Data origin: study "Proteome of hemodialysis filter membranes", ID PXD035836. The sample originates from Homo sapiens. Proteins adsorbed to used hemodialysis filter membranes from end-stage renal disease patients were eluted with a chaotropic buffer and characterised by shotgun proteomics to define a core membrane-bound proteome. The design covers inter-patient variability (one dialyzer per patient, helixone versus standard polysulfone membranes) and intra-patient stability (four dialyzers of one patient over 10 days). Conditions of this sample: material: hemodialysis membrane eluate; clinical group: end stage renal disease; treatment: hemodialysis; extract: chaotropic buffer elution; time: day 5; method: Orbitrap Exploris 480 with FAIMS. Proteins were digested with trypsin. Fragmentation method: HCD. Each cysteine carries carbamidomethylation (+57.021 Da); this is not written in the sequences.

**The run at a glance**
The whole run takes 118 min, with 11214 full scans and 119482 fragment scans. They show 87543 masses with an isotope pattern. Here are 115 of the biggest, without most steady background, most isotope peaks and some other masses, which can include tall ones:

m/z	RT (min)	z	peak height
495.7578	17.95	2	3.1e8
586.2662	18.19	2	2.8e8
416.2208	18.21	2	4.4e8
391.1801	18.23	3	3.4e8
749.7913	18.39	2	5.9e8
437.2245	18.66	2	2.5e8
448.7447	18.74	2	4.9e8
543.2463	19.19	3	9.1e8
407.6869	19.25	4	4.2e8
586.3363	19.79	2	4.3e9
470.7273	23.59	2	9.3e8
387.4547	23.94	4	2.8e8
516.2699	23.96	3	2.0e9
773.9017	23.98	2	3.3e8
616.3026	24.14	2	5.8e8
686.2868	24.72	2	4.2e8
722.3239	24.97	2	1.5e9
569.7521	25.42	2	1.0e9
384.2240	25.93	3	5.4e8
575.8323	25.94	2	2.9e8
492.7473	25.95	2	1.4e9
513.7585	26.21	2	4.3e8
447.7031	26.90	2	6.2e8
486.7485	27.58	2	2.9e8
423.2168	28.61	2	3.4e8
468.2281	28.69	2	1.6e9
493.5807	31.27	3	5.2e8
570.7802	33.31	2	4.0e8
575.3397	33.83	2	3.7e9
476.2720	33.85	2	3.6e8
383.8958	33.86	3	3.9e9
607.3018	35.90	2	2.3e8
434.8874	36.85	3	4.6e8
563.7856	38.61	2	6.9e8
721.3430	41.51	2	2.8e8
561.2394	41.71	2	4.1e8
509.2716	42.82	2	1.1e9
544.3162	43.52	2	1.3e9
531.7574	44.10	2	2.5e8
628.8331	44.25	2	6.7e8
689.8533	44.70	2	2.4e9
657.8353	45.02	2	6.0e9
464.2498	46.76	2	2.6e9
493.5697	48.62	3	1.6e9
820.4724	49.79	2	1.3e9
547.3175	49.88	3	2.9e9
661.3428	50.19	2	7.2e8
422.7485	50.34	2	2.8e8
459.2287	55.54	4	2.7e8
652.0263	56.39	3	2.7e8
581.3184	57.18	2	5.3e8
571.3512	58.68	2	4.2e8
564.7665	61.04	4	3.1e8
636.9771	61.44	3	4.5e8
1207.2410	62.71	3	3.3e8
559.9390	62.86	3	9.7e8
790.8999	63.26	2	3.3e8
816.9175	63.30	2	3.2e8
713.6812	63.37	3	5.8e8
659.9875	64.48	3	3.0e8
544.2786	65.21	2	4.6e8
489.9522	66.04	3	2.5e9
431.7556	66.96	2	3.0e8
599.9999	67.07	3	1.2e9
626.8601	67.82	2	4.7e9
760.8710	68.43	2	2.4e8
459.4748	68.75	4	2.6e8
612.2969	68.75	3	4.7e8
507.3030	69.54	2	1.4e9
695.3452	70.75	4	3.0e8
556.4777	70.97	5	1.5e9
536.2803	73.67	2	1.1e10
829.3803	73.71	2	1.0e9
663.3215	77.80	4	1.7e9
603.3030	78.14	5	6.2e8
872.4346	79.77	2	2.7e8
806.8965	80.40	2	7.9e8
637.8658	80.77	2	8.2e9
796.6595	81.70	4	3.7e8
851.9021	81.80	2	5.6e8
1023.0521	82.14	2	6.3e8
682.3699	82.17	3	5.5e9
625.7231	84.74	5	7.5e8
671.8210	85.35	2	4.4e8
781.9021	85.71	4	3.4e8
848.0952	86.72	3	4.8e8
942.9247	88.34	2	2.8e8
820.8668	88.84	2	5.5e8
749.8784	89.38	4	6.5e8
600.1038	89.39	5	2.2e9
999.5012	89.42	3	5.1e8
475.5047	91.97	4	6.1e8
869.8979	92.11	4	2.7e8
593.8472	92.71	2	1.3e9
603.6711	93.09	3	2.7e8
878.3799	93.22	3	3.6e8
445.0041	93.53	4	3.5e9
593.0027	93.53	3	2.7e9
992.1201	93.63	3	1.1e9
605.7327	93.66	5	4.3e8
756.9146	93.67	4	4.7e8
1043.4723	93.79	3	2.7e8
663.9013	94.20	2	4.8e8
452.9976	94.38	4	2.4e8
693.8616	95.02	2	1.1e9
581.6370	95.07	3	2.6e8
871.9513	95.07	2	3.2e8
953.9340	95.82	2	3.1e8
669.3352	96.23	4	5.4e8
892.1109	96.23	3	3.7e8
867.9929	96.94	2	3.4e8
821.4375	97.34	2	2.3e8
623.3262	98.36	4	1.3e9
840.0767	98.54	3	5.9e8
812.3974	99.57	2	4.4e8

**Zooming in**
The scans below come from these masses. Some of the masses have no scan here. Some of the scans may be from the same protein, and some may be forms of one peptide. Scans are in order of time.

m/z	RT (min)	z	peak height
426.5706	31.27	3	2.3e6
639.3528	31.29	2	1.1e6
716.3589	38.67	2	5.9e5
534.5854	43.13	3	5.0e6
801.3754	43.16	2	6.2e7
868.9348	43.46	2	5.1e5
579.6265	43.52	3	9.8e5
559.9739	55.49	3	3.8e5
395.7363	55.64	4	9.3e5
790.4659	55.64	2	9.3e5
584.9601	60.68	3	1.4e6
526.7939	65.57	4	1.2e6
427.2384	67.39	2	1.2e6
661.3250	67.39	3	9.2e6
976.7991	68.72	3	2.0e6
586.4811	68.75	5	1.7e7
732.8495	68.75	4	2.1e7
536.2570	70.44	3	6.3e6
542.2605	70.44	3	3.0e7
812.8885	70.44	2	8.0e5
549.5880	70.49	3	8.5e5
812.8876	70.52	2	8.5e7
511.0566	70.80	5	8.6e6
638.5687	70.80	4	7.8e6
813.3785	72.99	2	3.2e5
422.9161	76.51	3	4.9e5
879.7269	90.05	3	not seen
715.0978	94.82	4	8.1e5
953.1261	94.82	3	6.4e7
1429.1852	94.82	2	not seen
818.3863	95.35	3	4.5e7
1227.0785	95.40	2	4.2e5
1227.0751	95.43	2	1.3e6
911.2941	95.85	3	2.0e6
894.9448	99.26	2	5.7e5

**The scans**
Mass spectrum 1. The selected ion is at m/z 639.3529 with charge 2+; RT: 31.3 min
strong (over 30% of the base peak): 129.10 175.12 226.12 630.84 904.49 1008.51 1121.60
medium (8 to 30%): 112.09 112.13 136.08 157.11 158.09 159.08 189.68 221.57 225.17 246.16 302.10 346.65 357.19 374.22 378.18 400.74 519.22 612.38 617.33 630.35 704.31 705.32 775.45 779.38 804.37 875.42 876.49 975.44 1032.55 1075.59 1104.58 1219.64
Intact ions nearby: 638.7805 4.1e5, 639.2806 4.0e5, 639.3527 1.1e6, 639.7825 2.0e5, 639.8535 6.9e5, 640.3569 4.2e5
Matches:
1. RLTQLYEQAR (99%)
Peak annotations:
| m/z | ion |
|---|---|
| 112.09 | immonium R-NH3 |
| 136.08 | immonium Y |
| 157.11 | y1-H2O |
| 158.09 | y1-NH3 |
| 175.12 | y1 |
| 246.16 | y2 |
| 357.19 | y3-NH3 |
| 374.22 | y3 |
| 612.38 | b5 |
| 630.35 | p-H2O++ |
| 630.84 | p-NH3++ |
| 775.45 | b6 |
| 876.49 | a7 |
| 904.49 | b7 |
| 1008.51 | y8 |
| 1032.55 | b8 |
| 1121.60 | y9 |

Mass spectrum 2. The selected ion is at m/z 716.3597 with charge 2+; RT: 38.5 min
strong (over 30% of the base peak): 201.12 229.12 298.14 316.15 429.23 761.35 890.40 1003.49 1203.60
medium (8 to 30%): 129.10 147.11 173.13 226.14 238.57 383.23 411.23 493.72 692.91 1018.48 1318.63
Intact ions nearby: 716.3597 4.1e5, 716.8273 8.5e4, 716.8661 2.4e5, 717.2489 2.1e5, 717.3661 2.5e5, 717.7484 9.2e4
Matches:
1. IDSLLENDRQQT (99%)
Peak annotations:
| m/z | ion |
|---|---|
| 201.12 | a2 |
| 229.12 | b2 |
| 298.14 | b3-H2O |
| 316.15 | b3 |
| 411.23 | b4-H2O |
| 429.23 | b4 |
| 493.72 | y8-NH3++ |
| 761.35 | y6 |
| 890.40 | y7 |
| 1003.49 | y8 |
| 1203.60 | y10 |
| 1318.63 | y11 |

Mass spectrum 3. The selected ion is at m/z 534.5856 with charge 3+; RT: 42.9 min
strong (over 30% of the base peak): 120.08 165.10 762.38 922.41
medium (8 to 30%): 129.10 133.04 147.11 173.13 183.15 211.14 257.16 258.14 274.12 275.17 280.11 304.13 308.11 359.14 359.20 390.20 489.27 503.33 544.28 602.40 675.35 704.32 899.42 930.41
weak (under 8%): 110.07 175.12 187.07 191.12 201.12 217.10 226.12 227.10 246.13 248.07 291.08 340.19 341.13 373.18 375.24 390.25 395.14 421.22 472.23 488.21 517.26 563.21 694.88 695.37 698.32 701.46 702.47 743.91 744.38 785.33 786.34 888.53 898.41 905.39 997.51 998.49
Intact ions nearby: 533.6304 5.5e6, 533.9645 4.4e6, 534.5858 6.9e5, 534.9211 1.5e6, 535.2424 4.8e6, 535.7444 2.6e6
Matches:
1. SLPTCLPECGQPSR (90%)
Peak annotations:
| m/z | ion |
|---|---|
| 133.04 | immonium C(cam) |
| 173.13 | a2 |
| 175.12 | y1 |
| 201.12 | b2 |
| 359.20 | y3 |
| 544.28 | y5 |
| 704.32 | y6 |
| 930.41 | y8 |
Probable co-eluting peptide: IPIEDGSGEVVLSRK/3 at m/z 533.63, with y1 147.11, b2 211.14, y3 390.25, y4 503.33, y5 602.40, y6 701.46, b9 898.41

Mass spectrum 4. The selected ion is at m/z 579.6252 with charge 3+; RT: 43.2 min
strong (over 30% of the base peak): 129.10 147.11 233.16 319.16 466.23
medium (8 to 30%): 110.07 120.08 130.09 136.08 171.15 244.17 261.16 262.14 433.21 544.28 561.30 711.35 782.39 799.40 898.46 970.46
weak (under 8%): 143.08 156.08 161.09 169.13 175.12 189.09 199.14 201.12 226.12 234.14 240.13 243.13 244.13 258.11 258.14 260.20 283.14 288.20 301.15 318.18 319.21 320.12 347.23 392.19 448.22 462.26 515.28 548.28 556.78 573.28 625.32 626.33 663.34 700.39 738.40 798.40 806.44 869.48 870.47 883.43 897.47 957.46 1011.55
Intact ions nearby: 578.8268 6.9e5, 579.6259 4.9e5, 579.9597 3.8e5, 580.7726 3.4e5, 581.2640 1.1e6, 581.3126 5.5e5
Matches:
1. KEKEPEEELYDLSK (99%)
Peak annotations:
| m/z | ion |
|---|---|
| 129.10 | y1-H2O |
| 130.09 | y1-NH3 |
| 136.08 | immonium Y |
| 147.11 | y1 |
| 234.14 | y2 |
| 240.13 | b2-H2O |
| 258.14 | b2 |
| 347.23 | y3 |
| 462.26 | y4 |
| 515.28 | b4 |
| 556.78 | b9++ |
| 625.32 | y5 |
| 738.40 | y6 |

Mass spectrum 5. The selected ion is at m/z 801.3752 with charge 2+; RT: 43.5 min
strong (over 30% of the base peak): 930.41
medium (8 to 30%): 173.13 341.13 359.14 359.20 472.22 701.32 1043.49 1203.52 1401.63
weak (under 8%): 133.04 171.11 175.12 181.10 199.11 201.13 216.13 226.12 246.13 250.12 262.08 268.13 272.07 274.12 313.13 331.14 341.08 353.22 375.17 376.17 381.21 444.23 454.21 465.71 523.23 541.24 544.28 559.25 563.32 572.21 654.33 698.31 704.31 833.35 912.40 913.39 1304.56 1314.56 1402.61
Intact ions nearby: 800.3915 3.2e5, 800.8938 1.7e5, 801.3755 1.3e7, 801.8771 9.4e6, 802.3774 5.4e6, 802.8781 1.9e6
Same neutral mass as scan 3, in a different charge state. Recurring here: scan 3's b2, y1, y3, y5, y6 and y8.
Matches:
1. SLPTCLPECGQPSR (99%)
Peak annotations:
| m/z | ion |
|---|---|
| 133.04 | immonium C(cam) |
| 171.11 | int PT-CO |
| 173.13 | a2 |
| 175.12 | y1 |
| 181.10 | int PT-H2O |
| 199.11 | int PT |
| 201.13 | b2 |
| 246.13 | int CL-CO |
| 262.08 | int TC |
| 274.12 | int CL |
| 341.13 | int PTC-H2O |
| 359.14 | int PTC |
| 359.20 | y3 |
| 375.17 | int TCL |
| 381.21 | b4-H2O |
| 465.71 | y8++ |
| 472.22 | int LPTC |
| 541.24 | b5-H2O |
| 544.28 | y5 |
| 559.25 | b5 |
| 572.21 | int PECGQ |
| 654.33 | b6-H2O |
| 701.32 | y12++ |
| 704.31 | y6 |
| 833.35 | y7 |
| 912.40 | y8-H2O |
| 913.39 | y8-NH3 |
| 930.41 | y8 |
| 1043.49 | y9 |
| 1203.52 | y10 |
| 1304.56 | y11 |
| 1401.63 | y12 |

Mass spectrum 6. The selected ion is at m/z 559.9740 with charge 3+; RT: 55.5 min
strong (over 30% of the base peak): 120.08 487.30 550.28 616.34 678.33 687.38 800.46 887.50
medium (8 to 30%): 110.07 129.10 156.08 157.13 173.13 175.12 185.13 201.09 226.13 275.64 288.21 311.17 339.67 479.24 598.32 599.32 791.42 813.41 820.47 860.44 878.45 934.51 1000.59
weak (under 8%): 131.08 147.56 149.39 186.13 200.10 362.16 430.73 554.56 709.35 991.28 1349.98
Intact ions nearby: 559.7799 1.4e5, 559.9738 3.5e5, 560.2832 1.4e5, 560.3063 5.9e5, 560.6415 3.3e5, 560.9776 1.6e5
Matches:
1. HQNVAQLSLAEAQLR (99%)
Peak annotations:
| m/z | ion |
|---|---|
| 110.07 | immonium H |
| 157.13 | int LA-CO |
| 175.12 | y1 |
| 185.13 | int LA |
| 200.10 | int AQ |
| 201.09 | int AE |
| 275.64 | b5++ |
| 288.21 | y2 |
| 339.67 | b6++ |
| 362.16 | b3-H2O |
| 430.73 | b8-H2O++ |
| 479.24 | b4 |
| 487.30 | y4 |
| 550.28 | b5 |
| 599.32 | y5-NH3 |
| 616.34 | y5 |
| 678.33 | b6 |
| 687.38 | y6 |
| 791.42 | b7 |
| 800.46 | y7 |
| 860.44 | b8-H2O |
| 878.45 | b8 |
| 887.50 | y8 |
| 1000.59 | y9 |

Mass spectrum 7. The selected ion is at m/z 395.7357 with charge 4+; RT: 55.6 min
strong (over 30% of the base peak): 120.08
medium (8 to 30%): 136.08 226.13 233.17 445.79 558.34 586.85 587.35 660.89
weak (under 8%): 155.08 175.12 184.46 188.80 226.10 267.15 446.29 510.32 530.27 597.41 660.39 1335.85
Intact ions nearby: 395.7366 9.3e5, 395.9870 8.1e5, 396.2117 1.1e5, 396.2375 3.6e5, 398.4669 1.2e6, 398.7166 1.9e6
Matches:
1. LFFGPQHRPVILR (99%)
Peak annotations:
| m/z | ion |
|---|---|
| 120.08 | immonium F |
| 175.12 | y1 |
| 233.17 | a2 |
| 445.79 | y7++ |
| 558.34 | y9++ |
| 586.85 | y10++ |
| 587.35 | y10++ isotope |
| 597.41 | y5 |
| 660.39 | y11++ |
| 660.89 | y11++ isotope |

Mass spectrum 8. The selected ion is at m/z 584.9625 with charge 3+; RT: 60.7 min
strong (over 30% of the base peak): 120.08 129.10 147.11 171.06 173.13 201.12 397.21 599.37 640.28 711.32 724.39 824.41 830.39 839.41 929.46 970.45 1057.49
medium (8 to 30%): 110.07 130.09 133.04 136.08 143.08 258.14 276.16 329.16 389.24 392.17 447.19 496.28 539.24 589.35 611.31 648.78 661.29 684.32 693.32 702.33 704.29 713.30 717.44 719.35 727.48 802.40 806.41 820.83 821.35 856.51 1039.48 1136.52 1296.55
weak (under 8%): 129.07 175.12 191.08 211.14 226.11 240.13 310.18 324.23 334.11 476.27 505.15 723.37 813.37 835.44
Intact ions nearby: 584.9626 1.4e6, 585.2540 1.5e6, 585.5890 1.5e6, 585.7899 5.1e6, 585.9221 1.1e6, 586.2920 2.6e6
Matches:
1. KVETEDQVLATFCGR (99%)
Peak annotations:
| m/z | ion |
|---|---|
| 120.08 | immonium F |
| 133.04 | immonium C(cam) |
| 175.12 | y1 |
| 211.14 | b2-NH3 |
| 392.17 | y3 |
| 539.24 | y4 |
| 640.28 | y5 |
| 684.32 | b6-H2O |
| 693.32 | y6-H2O |
| 702.33 | b6 |
| 711.32 | y6 |
| 802.40 | a7 |
| 806.41 | y7-H2O |
| 813.37 | b7-NH3 |
| 824.41 | y7 |
| 830.39 | b7 |
| 929.46 | b8 |

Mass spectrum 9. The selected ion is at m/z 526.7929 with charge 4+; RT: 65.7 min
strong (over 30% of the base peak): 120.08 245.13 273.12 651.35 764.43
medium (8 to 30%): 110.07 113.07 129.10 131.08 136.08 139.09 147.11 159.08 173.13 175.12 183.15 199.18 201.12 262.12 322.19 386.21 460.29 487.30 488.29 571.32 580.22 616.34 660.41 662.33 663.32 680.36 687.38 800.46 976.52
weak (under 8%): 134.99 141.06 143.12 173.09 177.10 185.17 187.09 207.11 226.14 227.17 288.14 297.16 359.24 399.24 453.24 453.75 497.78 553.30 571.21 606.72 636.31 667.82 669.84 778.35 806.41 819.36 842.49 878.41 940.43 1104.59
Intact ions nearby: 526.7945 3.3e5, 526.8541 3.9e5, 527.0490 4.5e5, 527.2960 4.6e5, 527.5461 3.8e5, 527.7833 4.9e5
Against scan 6, the neutral mass is about 426.24 Da heavier. The peaks in common include scan 6's y1, y4, y5, y6 and y7. Shifted by that mass: scan 6's b5 to 976.52 (b9 here), b6 to 1104.59 (b10 here).
Matches:
1. ILEAHQNVAQLSLAEAQLR (99%)
Peak annotations:
| m/z | ion |
|---|---|
| 110.07 | immonium H |
| 175.12 | y1 |
| 199.18 | a2 |
| 227.17 | b2 |
| 399.24 | y3-NH3 |
| 453.24 | b8++ |
| 487.30 | y4 |
| 616.34 | y5 |
| 687.38 | y6 |
| 800.46 | y7 |
| 806.41 | b7 |
| 976.52 | b9 |
| 1104.59 | b10 |

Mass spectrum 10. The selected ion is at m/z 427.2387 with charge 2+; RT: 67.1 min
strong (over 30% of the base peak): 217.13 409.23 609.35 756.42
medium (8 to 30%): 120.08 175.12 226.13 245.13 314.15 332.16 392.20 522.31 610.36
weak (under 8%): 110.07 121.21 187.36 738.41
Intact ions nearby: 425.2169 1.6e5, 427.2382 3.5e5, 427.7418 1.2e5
Matches:
1. PFSLPHR (99%)
Peak annotations:
| m/z | ion |
|---|---|
| 110.07 | immonium H |
| 120.08 | immonium F |
| 175.12 | y1 |
| 217.13 | a2 |
| 245.13 | b2 |
| 314.15 | b3-H2O |
| 332.16 | b3 |
| 392.20 | y3-NH3 |
| 409.23 | y3 |
| 522.31 | y4 |
| 609.35 | y5 |
| 738.41 | y6-H2O |
| 756.42 | y6 |

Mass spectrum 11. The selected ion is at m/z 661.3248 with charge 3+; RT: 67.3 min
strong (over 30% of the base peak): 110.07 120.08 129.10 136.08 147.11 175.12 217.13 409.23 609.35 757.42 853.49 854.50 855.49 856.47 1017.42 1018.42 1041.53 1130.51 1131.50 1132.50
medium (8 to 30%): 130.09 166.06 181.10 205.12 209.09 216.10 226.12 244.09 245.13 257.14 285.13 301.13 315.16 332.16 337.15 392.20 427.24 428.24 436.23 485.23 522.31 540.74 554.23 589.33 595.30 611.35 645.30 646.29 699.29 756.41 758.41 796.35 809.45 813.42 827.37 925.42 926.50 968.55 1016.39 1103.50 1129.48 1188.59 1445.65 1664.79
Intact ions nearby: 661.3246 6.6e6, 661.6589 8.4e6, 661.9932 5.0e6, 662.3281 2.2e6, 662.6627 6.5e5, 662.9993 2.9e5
Compared with scan 10, the neutral mass is about 1128.49 Da heavier. The two peak together, so the shorter may have broken off the longer in the ion source. Recurring here: that scan's y1, y3, y4, y5 and y6.
Matches:
1. (-18.01)-EPQDTYHYLPFSLPHR (65%)
2. anything else (35%)
Peak annotations:
| m/z | ion |
|---|---|
| 110.07 | immonium H |
| 120.08 | immonium F |
| 136.08 | immonium Y |
| 175.12 | y1 |
| 181.10 | a2 |
| 205.12 | y3++ |
| 209.09 | b2 |
| 332.16 | int PFS |
| 337.15 | b3 |
| 392.20 | y3-NH3 |
| 409.23 | y3 |
| 427.24 | y7++ |
| 522.31 | y4 |
| 609.35 | y5 |
| 756.41 | y6 |
| 1016.39 | b8 |
| 1129.48 | b9 |

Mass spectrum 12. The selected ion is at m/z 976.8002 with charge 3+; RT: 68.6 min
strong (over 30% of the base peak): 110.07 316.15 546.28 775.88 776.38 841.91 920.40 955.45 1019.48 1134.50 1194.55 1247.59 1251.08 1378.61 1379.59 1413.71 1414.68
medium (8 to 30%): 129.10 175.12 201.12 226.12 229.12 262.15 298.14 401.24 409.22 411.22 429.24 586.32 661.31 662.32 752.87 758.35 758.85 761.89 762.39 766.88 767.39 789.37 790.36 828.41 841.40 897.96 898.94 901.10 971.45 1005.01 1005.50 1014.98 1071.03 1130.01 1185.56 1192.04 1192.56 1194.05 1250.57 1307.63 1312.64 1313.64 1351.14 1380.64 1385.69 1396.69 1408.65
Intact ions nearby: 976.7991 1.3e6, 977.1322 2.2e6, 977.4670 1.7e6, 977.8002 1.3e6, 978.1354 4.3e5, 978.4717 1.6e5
Compared with scan 2, this peptide measures about 1496.67 Da heavier. Recurring here: scan 2's b2, b3 and b4.
Matches:
1. IDSLLENDRQQTHMLDVMQDHFSR (99%)
Peak annotations:
| m/z | ion |
|---|---|
| 110.07 | immonium H |
| 175.12 | y1 |
| 201.12 | a2 |
| 229.12 | b2 |
| 262.15 | y2 |
| 298.14 | b3-H2O |
| 316.15 | b3 |
| 401.24 | a4 |
| 409.22 | y3 |
| 411.22 | b4-H2O |
| 429.24 | b4 |
| 546.28 | y4 |
| 661.31 | y5 |
| 758.35 | y12++ |
| 758.85 | y12++ isotope |
| 766.88 | b13-H2O++ |
| 767.39 | b7-H2O |
| 775.88 | b13++ |
| 776.38 | b13++ isotope |
| 789.37 | y6 |
| 841.40 | b14++ |
| 897.96 | b15++ |
| 920.40 | y7 |
| 955.45 | b16++ |
| 1005.01 | b17++ |
| 1005.50 | b17++ isotope |
| 1014.98 | y16++ |
| 1019.48 | y8 |
| 1134.50 | y9 |
| 1192.04 | b20++ |
| 1194.05 | y19++ |
| 1194.55 | y19++ isotope |
| 1247.59 | y10 |
| 1250.57 | y20++ |
| 1251.08 | y20++ isotope |
| 1312.64 | b11 |
| 1313.64 | b11 isotope |
| 1378.61 | y11 |
| 1396.69 | b12-NH3 |
| 1413.71 | b12 |

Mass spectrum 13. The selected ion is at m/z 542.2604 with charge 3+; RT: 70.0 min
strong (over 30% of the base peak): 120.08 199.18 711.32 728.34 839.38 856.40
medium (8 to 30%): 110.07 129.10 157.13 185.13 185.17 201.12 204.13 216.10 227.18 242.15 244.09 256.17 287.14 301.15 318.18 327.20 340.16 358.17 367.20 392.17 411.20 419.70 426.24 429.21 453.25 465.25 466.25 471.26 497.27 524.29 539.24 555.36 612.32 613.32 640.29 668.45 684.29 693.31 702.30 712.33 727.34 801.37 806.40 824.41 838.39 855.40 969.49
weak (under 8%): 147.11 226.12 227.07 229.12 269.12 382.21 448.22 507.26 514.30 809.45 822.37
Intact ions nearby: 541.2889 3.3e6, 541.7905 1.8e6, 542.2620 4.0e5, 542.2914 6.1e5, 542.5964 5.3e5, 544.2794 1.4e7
Compared with scan 8, the neutral mass is about 128.11 Da lighter. Recurring here: that scan's y3, y4, y5, y6 and y7. Moved by the same mass: scan 8's b8 to 801.37 (b7 here).
Matches:
1. VETEDQVLATFCGR (99%)
Peak annotations:
| m/z | ion |
|---|---|
| 120.08 | immonium F |
| 201.12 | a2 |
| 229.12 | b2 |
| 392.17 | y3 |
| 539.24 | y4 |
| 640.29 | y5 |
| 684.29 | b6-H2O |
| 693.31 | y6-H2O |
| 702.30 | b6 |
| 711.32 | y6 |
| 801.37 | b7 |
| 806.40 | y7-H2O |
| 824.41 | y7 |
Probable co-eluting peptide: LLQDFFNGK/2 at m/z 541.29, with y1 147.11, y2 204.13, b2 227.18, y3 318.18, y4 465.25, y5 612.32, y6 727.34, y7 855.40

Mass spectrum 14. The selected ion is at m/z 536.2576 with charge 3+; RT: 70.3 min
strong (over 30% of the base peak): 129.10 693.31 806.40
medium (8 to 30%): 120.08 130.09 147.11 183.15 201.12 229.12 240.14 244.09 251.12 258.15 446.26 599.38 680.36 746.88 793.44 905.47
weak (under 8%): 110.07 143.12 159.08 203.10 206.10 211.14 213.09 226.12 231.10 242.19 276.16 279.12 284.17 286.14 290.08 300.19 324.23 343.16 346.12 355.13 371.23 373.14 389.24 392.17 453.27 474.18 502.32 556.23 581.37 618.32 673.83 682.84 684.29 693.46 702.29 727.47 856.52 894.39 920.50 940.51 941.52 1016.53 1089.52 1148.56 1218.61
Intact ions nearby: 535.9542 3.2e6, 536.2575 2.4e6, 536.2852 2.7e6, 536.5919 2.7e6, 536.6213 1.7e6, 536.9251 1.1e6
Matches:
1. VETEDQVLAT(-18.01)FCGR (40%)
2. anything else (60%)
Peak annotations:
| m/z | ion |
|---|---|
| 120.08 | immonium F |
| 201.12 | a2 |
| 229.12 | b2 |
| 343.16 | int DQV |
| 346.12 | int TED |
| 355.13 | int EDQ-H2O |
| 373.14 | int EDQ |
| 392.17 | y3 |
| 474.18 | int TEDQ |
| 556.23 | b5-H2O |
| 684.29 | b6-H2O |
| 693.31 | y6 |
| 702.29 | b6 |
| 806.40 | y7 |
| 905.47 | y8 |
| 1148.56 | y10 |

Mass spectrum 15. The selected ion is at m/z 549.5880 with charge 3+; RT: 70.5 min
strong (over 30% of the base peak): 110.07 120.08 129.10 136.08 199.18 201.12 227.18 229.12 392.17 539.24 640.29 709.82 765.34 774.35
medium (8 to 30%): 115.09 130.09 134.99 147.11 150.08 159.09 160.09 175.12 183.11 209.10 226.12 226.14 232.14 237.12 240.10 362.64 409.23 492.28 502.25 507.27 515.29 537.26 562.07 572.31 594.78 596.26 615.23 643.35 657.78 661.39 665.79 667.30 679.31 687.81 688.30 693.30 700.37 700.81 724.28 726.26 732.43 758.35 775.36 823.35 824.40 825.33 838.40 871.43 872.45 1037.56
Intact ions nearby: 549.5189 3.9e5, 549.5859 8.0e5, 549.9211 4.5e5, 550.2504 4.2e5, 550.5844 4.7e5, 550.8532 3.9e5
Relative to scan 13, this peptide measures about 21.98 Da heavier. The peaks in common include scan 13's b2, y3, y4 and y5. Moved by the same mass: scan 13's b6 to 724.28, b7 to 823.35.
Matches:
1. VETEDQVLATFCGR and a sodium ion in place of a proton (+21.982 Da), position not fixed by the fragments (90%)
Peak annotations:
| m/z | ion |
|---|---|
| 120.08 | immonium F |
| 175.12 | y1 |
| 201.12 | a2 |
| 229.12 | b2 |
| 232.14 | y2 |
| 392.17 | y3 |
| 539.24 | y4 |
| 594.78 | y10++ |
| 640.29 | y5 |
| 709.82 | y12++ |
| 724.28 | b6 |
| 765.34 | y13-H2O++ |
| 774.35 | y13++ |
| 823.35 | b7 |

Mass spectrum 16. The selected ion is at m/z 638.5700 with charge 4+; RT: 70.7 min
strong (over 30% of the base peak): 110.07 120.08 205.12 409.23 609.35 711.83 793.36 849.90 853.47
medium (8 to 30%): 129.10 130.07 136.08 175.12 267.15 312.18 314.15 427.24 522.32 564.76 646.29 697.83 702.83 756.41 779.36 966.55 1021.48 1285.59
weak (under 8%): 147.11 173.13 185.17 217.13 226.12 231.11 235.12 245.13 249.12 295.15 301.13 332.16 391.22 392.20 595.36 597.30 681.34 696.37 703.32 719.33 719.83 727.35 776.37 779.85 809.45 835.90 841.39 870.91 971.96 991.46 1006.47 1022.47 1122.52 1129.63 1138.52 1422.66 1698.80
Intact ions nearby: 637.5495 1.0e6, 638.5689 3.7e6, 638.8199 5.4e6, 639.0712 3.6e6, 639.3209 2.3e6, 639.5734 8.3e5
Relative to scan 10, the neutral mass is about 1697.79 Da heavier. The peaks in common include scan 10's y1, y3, y4, y5 and y6.
Matches:
1. FFTREPQDTYHYLPFSLPHR (99%)
Peak annotations:
| m/z | ion |
|---|---|
| 110.07 | immonium H |
| 120.08 | immonium F |
| 136.08 | immonium Y |
| 175.12 | y1 |
| 205.12 | y3++ |
| 217.13 | int PF-CO |
| 226.12 | int PQ |
| 231.11 | int FT-H2O |
| 235.12 | int PH |
| 245.13 | int PF |
| 249.12 | int FT |
| 267.15 | a2 |
| 295.15 | b2 |
| 301.13 | int YH |
| 312.18 | y2 |
| 314.15 | int PFS-H2O |
| 332.16 | int PFS |
| 391.22 | y3-H2O |
| 392.20 | y3-NH3 |
| 409.23 | y3 |
| 427.24 | y7++ |
| 522.32 | y4 |
| 609.35 | y5 |
| 681.34 | b5 |
| 711.83 | b11++ |
| 756.41 | y6 |
| 793.36 | b12++ |
| 841.39 | b13-NH3++ |
| 849.90 | b13++ |
| 853.47 | y7 |
| 966.55 | y8 |
| 971.96 | b15++ |
| 1006.47 | b16-H2O++ |
| 1021.48 | b8 |
| 1122.52 | b9 |
| 1129.63 | y9 |
| 1285.59 | b10 |
| 1422.66 | b11 |
| 1698.80 | b13 |

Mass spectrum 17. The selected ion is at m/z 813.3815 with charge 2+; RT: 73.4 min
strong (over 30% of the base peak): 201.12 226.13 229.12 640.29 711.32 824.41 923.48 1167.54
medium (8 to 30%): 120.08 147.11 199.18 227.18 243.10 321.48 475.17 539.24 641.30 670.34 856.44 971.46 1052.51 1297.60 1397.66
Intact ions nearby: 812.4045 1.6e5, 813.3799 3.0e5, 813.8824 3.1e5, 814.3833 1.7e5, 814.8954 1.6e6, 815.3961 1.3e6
Against scan 13, the neutral mass is about 0.99 Da heavier. Recurring here: scan 13's b2, y4, y5, y6 and y7.
Matches:
1. VETEDQ(+0.98)VLATFCGR (99%)
Peak annotations:
| m/z | ion |
|---|---|
| 120.08 | immonium F |
| 201.12 | a2 |
| 229.12 | b2 |
| 475.17 | int ETED |
| 539.24 | y4 |
| 640.29 | y5 |
| 711.32 | y6 |
| 824.41 | y7 |
| 923.48 | y8 |
| 1052.51 | y9 |
| 1167.54 | y10 |
| 1397.66 | y12 |

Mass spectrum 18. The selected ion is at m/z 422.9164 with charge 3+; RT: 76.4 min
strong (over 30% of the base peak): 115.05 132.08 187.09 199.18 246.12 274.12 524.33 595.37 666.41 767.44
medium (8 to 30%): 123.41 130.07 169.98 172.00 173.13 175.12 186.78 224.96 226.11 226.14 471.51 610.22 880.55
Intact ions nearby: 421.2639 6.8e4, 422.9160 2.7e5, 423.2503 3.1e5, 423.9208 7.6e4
Matches:
1. SWILTAAHVLR (99%)
Peak annotations:
| m/z | ion |
|---|---|
| 175.12 | y1 |
| 246.12 | a2 |
| 274.12 | b2 |
| 524.33 | y4 |
| 595.37 | y5 |
| 666.41 | y6 |
| 767.44 | y7 |
| 880.55 | y8 |

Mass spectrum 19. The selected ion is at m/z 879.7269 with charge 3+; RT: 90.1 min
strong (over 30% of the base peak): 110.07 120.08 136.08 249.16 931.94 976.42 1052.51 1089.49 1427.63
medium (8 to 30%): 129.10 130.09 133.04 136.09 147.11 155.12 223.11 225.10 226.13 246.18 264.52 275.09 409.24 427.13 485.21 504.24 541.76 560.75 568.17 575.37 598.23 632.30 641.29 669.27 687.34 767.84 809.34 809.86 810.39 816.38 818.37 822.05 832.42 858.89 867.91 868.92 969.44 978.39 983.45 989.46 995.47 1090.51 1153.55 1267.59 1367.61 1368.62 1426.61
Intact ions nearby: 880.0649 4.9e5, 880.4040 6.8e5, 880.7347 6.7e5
Matches:
1. LYFM(+15.99)HFNLESSYLCEYDYVK (99%)
Peak annotations:
| m/z | ion |
|---|---|
| 110.07 | immonium H |
| 120.08 | immonium F |
| 129.10 | y1-H2O |
| 130.09 | y1-NH3 |
| 133.04 | immonium C(cam) |
| 136.08 | immonium Y |
| 147.11 | y1 |
| 246.18 | y2 |
| 249.16 | a2 |
| 409.24 | y3 |
| 485.21 | b7++ |
| 504.24 | int FNLE |
| 541.76 | b8++ |
| 568.17 | int CEYD |
| 641.29 | b10-NH3++ |
| 687.34 | y5 |
| 816.38 | y6 |
| 969.44 | b7 |
| 976.42 | y7 |
| 1089.49 | y8 |
| 1367.61 | b11-H2O |
| 1368.62 | b11-NH3 |
| 1426.61 | y11 |

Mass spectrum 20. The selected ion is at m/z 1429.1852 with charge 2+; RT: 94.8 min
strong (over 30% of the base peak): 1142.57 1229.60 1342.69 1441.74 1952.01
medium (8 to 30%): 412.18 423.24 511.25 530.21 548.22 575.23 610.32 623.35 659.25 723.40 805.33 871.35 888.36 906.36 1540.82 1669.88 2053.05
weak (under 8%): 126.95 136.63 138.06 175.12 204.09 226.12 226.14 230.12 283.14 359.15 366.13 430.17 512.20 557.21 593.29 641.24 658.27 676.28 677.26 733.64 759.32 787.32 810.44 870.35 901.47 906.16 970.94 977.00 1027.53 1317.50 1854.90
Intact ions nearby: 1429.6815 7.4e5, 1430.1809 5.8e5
Matches:
1. ETTDTEQTPGQEVVLSPGSFMSITFR (99%)
Peak annotations:
| m/z | ion |
|---|---|
| 175.12 | y1 |
| 283.14 | int PGQ |
| 359.15 | int TEQ |
| 412.18 | int PGQE |
| 423.24 | y3 |
| 511.25 | int PGQEV |
| 530.21 | b5-H2O |
| 548.22 | b5 |
| 610.32 | int PGQEVV |
| 623.35 | y5 |
| 659.25 | b6-H2O |
| 677.26 | b6 |
| 787.32 | b7-H2O |
| 805.33 | b7 |
| 888.36 | b8-H2O |
| 901.47 | y7 |
| 906.36 | b8 |
| 1142.57 | y10 |
| 1229.60 | y11 |
| 1342.69 | y12 |
| 1441.74 | y13 |
| 1540.82 | y14 |
| 1669.88 | y15 |
| 1952.01 | y18 |
| 2053.05 | y19 |

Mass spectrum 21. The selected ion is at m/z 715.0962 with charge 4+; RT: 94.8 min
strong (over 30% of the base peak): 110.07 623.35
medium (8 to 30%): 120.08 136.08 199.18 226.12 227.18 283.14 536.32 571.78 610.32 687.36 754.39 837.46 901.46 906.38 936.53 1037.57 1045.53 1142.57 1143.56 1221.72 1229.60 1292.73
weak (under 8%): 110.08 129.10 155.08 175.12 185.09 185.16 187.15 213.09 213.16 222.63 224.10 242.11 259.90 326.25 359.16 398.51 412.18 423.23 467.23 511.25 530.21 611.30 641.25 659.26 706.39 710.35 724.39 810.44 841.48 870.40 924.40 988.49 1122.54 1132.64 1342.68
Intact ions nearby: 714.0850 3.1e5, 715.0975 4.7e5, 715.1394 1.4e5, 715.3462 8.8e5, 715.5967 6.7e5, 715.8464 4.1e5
Same neutral mass as scan 20, at another charge and at about the same time. Shared peaks include that scan's b8, y1, y3, y5, y7, y10, y11 and y12.
Matches:
1. ETTDTEQTPGQEVVLSPGSFMSITFR (90%)
Peak annotations:
| m/z | ion |
|---|---|
| 120.08 | immonium F |
| 175.12 | y1 |
| 213.09 | b2-H2O |
| 224.10 | int SPG-H2O |
| 242.11 | int SPG |
| 283.14 | int PGQ |
| 359.16 | int TEQ |
| 412.18 | int PGQE |
| 423.23 | y3 |
| 511.25 | int PGQEV |
| 530.21 | b5-H2O |
| 536.32 | y4 |
| 571.78 | y10++ |
| 610.32 | int PGQEVV |
| 623.35 | y5 |
| 659.26 | b6-H2O |
| 754.39 | y6 |
| 901.46 | y7 |
| 906.38 | b8 |
| 988.49 | y8 |
| 1045.53 | y9 |
| 1142.57 | y10 |
| 1229.60 | y11 |
| 1342.68 | y12 |

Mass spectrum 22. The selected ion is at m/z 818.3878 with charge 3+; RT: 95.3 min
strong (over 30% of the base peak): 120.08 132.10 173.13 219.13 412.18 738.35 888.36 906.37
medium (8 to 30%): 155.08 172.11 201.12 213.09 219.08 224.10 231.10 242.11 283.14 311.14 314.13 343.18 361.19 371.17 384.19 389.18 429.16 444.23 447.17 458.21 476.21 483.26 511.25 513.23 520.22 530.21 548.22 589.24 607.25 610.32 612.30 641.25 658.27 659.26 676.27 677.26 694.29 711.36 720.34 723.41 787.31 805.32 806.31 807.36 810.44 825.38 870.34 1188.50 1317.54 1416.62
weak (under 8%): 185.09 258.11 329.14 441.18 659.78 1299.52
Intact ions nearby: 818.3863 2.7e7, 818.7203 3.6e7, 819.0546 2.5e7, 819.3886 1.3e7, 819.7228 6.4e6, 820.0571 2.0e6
Compared with scan 21, the neutral mass is about 404.21 Da lighter. Shared peaks include scan 21's b8. Shifted by that mass: that scan's y4 to 132.10 (y1 here), y5 to 219.13 (y2 here), y10 to 738.35 (y7 here), y11 to 825.38 (y8 here).
Matches:
1. ETTDTEQTPGQEVVLSPGSFMSI (99%)
Peak annotations:
| m/z | ion |
|---|---|
| 120.08 | immonium F |
| 132.10 | y1 |
| 155.08 | int PG |
| 185.09 | int SP |
| 201.12 | y2-H2O |
| 213.09 | b2-H2O |
| 219.08 | int MS |
| 219.13 | y2 |
| 224.10 | int SPG-H2O |
| 231.10 | b2 |
| 242.11 | int SPG |
| 258.11 | int EQ |
| 283.14 | int PGQ |
| 314.13 | b3-H2O |
| 329.14 | int SPGS |
| 384.19 | int QTPG |
| 389.18 | int PGSF |
| 412.18 | int PGQE |
| 429.16 | b4-H2O |
| 447.17 | b4 |
| 511.25 | int PGQEV |
| 520.22 | a5 |
| 530.21 | b5-H2O |
| 548.22 | b5 |
| 607.25 | int PGSFMS |
| 610.32 | int PGQEVV |
| 659.26 | b6-H2O |
| 677.26 | b6 |
| 720.34 | y7-H2O |
| 738.35 | y7 |
| 787.31 | b7-H2O |
| 805.32 | b7 |
| 807.36 | y8-H2O |
| 825.38 | y8 |
| 888.36 | b8-H2O |
| 906.37 | b8 |
| 1188.50 | b11 |
| 1299.52 | b12-H2O |
| 1317.54 | b12 |
| 1416.62 | b13 |

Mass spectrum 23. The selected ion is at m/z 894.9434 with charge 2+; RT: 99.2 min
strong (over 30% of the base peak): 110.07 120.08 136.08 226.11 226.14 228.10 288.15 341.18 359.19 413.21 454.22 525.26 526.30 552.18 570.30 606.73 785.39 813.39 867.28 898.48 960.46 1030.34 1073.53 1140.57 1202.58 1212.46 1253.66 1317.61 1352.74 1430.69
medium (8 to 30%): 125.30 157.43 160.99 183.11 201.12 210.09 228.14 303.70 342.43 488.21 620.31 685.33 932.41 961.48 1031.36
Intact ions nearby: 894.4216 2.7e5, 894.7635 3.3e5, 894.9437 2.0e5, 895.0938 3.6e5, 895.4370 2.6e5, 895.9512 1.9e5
Matches:
1. ASSIIDELFQDRFFT (99%)
Peak annotations:
| m/z | ion |
|---|---|
| 120.08 | immonium F |
| 228.10 | b3-H2O |
| 341.18 | b4-H2O |
| 359.19 | b4 |
| 570.30 | y4 |
| 685.33 | y5 |
| 813.39 | y6 |
| 960.46 | y7 |
| 1073.53 | y8 |
| 1202.58 | y9 |
| 1317.61 | y10 |
| 1430.69 | y11 |

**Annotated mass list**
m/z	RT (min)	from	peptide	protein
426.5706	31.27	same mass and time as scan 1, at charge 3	RLTQLYEQAR	FERMT3
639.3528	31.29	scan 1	RLTQLYEQAR	FERMT3
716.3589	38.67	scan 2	IDSLLENDRQQT	CLU
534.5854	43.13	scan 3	SLPTCLPECGQPSR	a variant or close relative of MASP1
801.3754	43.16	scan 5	SLPTCLPECGQPSR	a variant or close relative of MASP1
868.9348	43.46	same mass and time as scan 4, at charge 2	KEKEPEEELYDLSK	FERMT3
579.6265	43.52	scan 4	KEKEPEEELYDLSK	FERMT3
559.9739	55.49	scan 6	HQNVAQLSLAEAQLR	FERMT3
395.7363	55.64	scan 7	LFFGPQHRPVILR	FERMT3
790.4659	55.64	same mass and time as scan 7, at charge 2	LFFGPQHRPVILR	FERMT3
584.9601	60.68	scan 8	KVETEDQVLATFCGR	MASP1
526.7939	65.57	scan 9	ILEAHQNVAQLSLAEAQLR	FERMT3
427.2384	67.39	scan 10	PFSLPHR	CLU
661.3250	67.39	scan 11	(-18.01)-EPQDTYHYLPFSLPHR (uncertain)	CLU, if the peptide is right
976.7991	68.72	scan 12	IDSLLENDRQQTHMLDVMQDHFSR	CLU
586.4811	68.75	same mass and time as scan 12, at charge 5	IDSLLENDRQQTHMLDVMQDHFSR	CLU
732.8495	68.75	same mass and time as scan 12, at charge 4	IDSLLENDRQQTHMLDVMQDHFSR	CLU
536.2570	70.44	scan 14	VETEDQVLAT(-18.01)FCGR (only a guess)	MASP1, if the peptide is right
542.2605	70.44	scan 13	VETEDQVLATFCGR	MASP1
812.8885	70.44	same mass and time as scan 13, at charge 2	VETEDQVLATFCGR	MASP1
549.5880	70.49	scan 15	VETEDQVLATFCGR with a sodium ion in place of a proton (+21.982 Da) (unlocalised)	MASP1
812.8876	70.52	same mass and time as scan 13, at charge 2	VETEDQVLATFCGR	MASP1
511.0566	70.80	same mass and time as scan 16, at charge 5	FFTREPQDTYHYLPFSLPHR	CLU
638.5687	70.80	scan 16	FFTREPQDTYHYLPFSLPHR	CLU
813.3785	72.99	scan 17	VETEDQ(+0.98)VLATFCGR	MASP1
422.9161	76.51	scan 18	SWILTAAHVLR	a variant or close relative of MASP1
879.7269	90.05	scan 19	LYFM(+15.99)HFNLESSYLCEYDYVK	MASP1
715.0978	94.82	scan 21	ETTDTEQTPGQEVVLSPGSFMSITFR	MASP1
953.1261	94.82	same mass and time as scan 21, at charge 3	ETTDTEQTPGQEVVLSPGSFMSITFR	MASP1
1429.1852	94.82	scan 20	ETTDTEQTPGQEVVLSPGSFMSITFR	MASP1
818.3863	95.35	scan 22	ETTDTEQTPGQEVVLSPGSFMSI	MASP1
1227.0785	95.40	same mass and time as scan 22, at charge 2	ETTDTEQTPGQEVVLSPGSFMSI	MASP1
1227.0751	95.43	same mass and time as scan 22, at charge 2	ETTDTEQTPGQEVVLSPGSFMSI	MASP1
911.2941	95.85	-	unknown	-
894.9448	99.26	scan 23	ASSIIDELFQDRFFT	CLU

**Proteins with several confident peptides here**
- Scans 1, 4, 6, 7 and 9: 5 peptides of Fermitin family homolog 3 (FERMT3, Q86UX7). These scans cover residues 91-103, 153-166, 267-276 and 524-542 of its 667 residues.
- Scans 2, 10, 12, 16 and 23: 5 peptides of Clusterin (CLU, P10909). These scans cover residues 159-214 of its 449 residues. Scan 11 may belong here too.
- Scans 3, 5, 8, 13, 15, 17, 18, 19, 20, 21 and 22: 7 peptides of Mannan-binding lectin serine protease 1 (MASP1, P48740) or of its close relatives. Scan 14 may belong here too.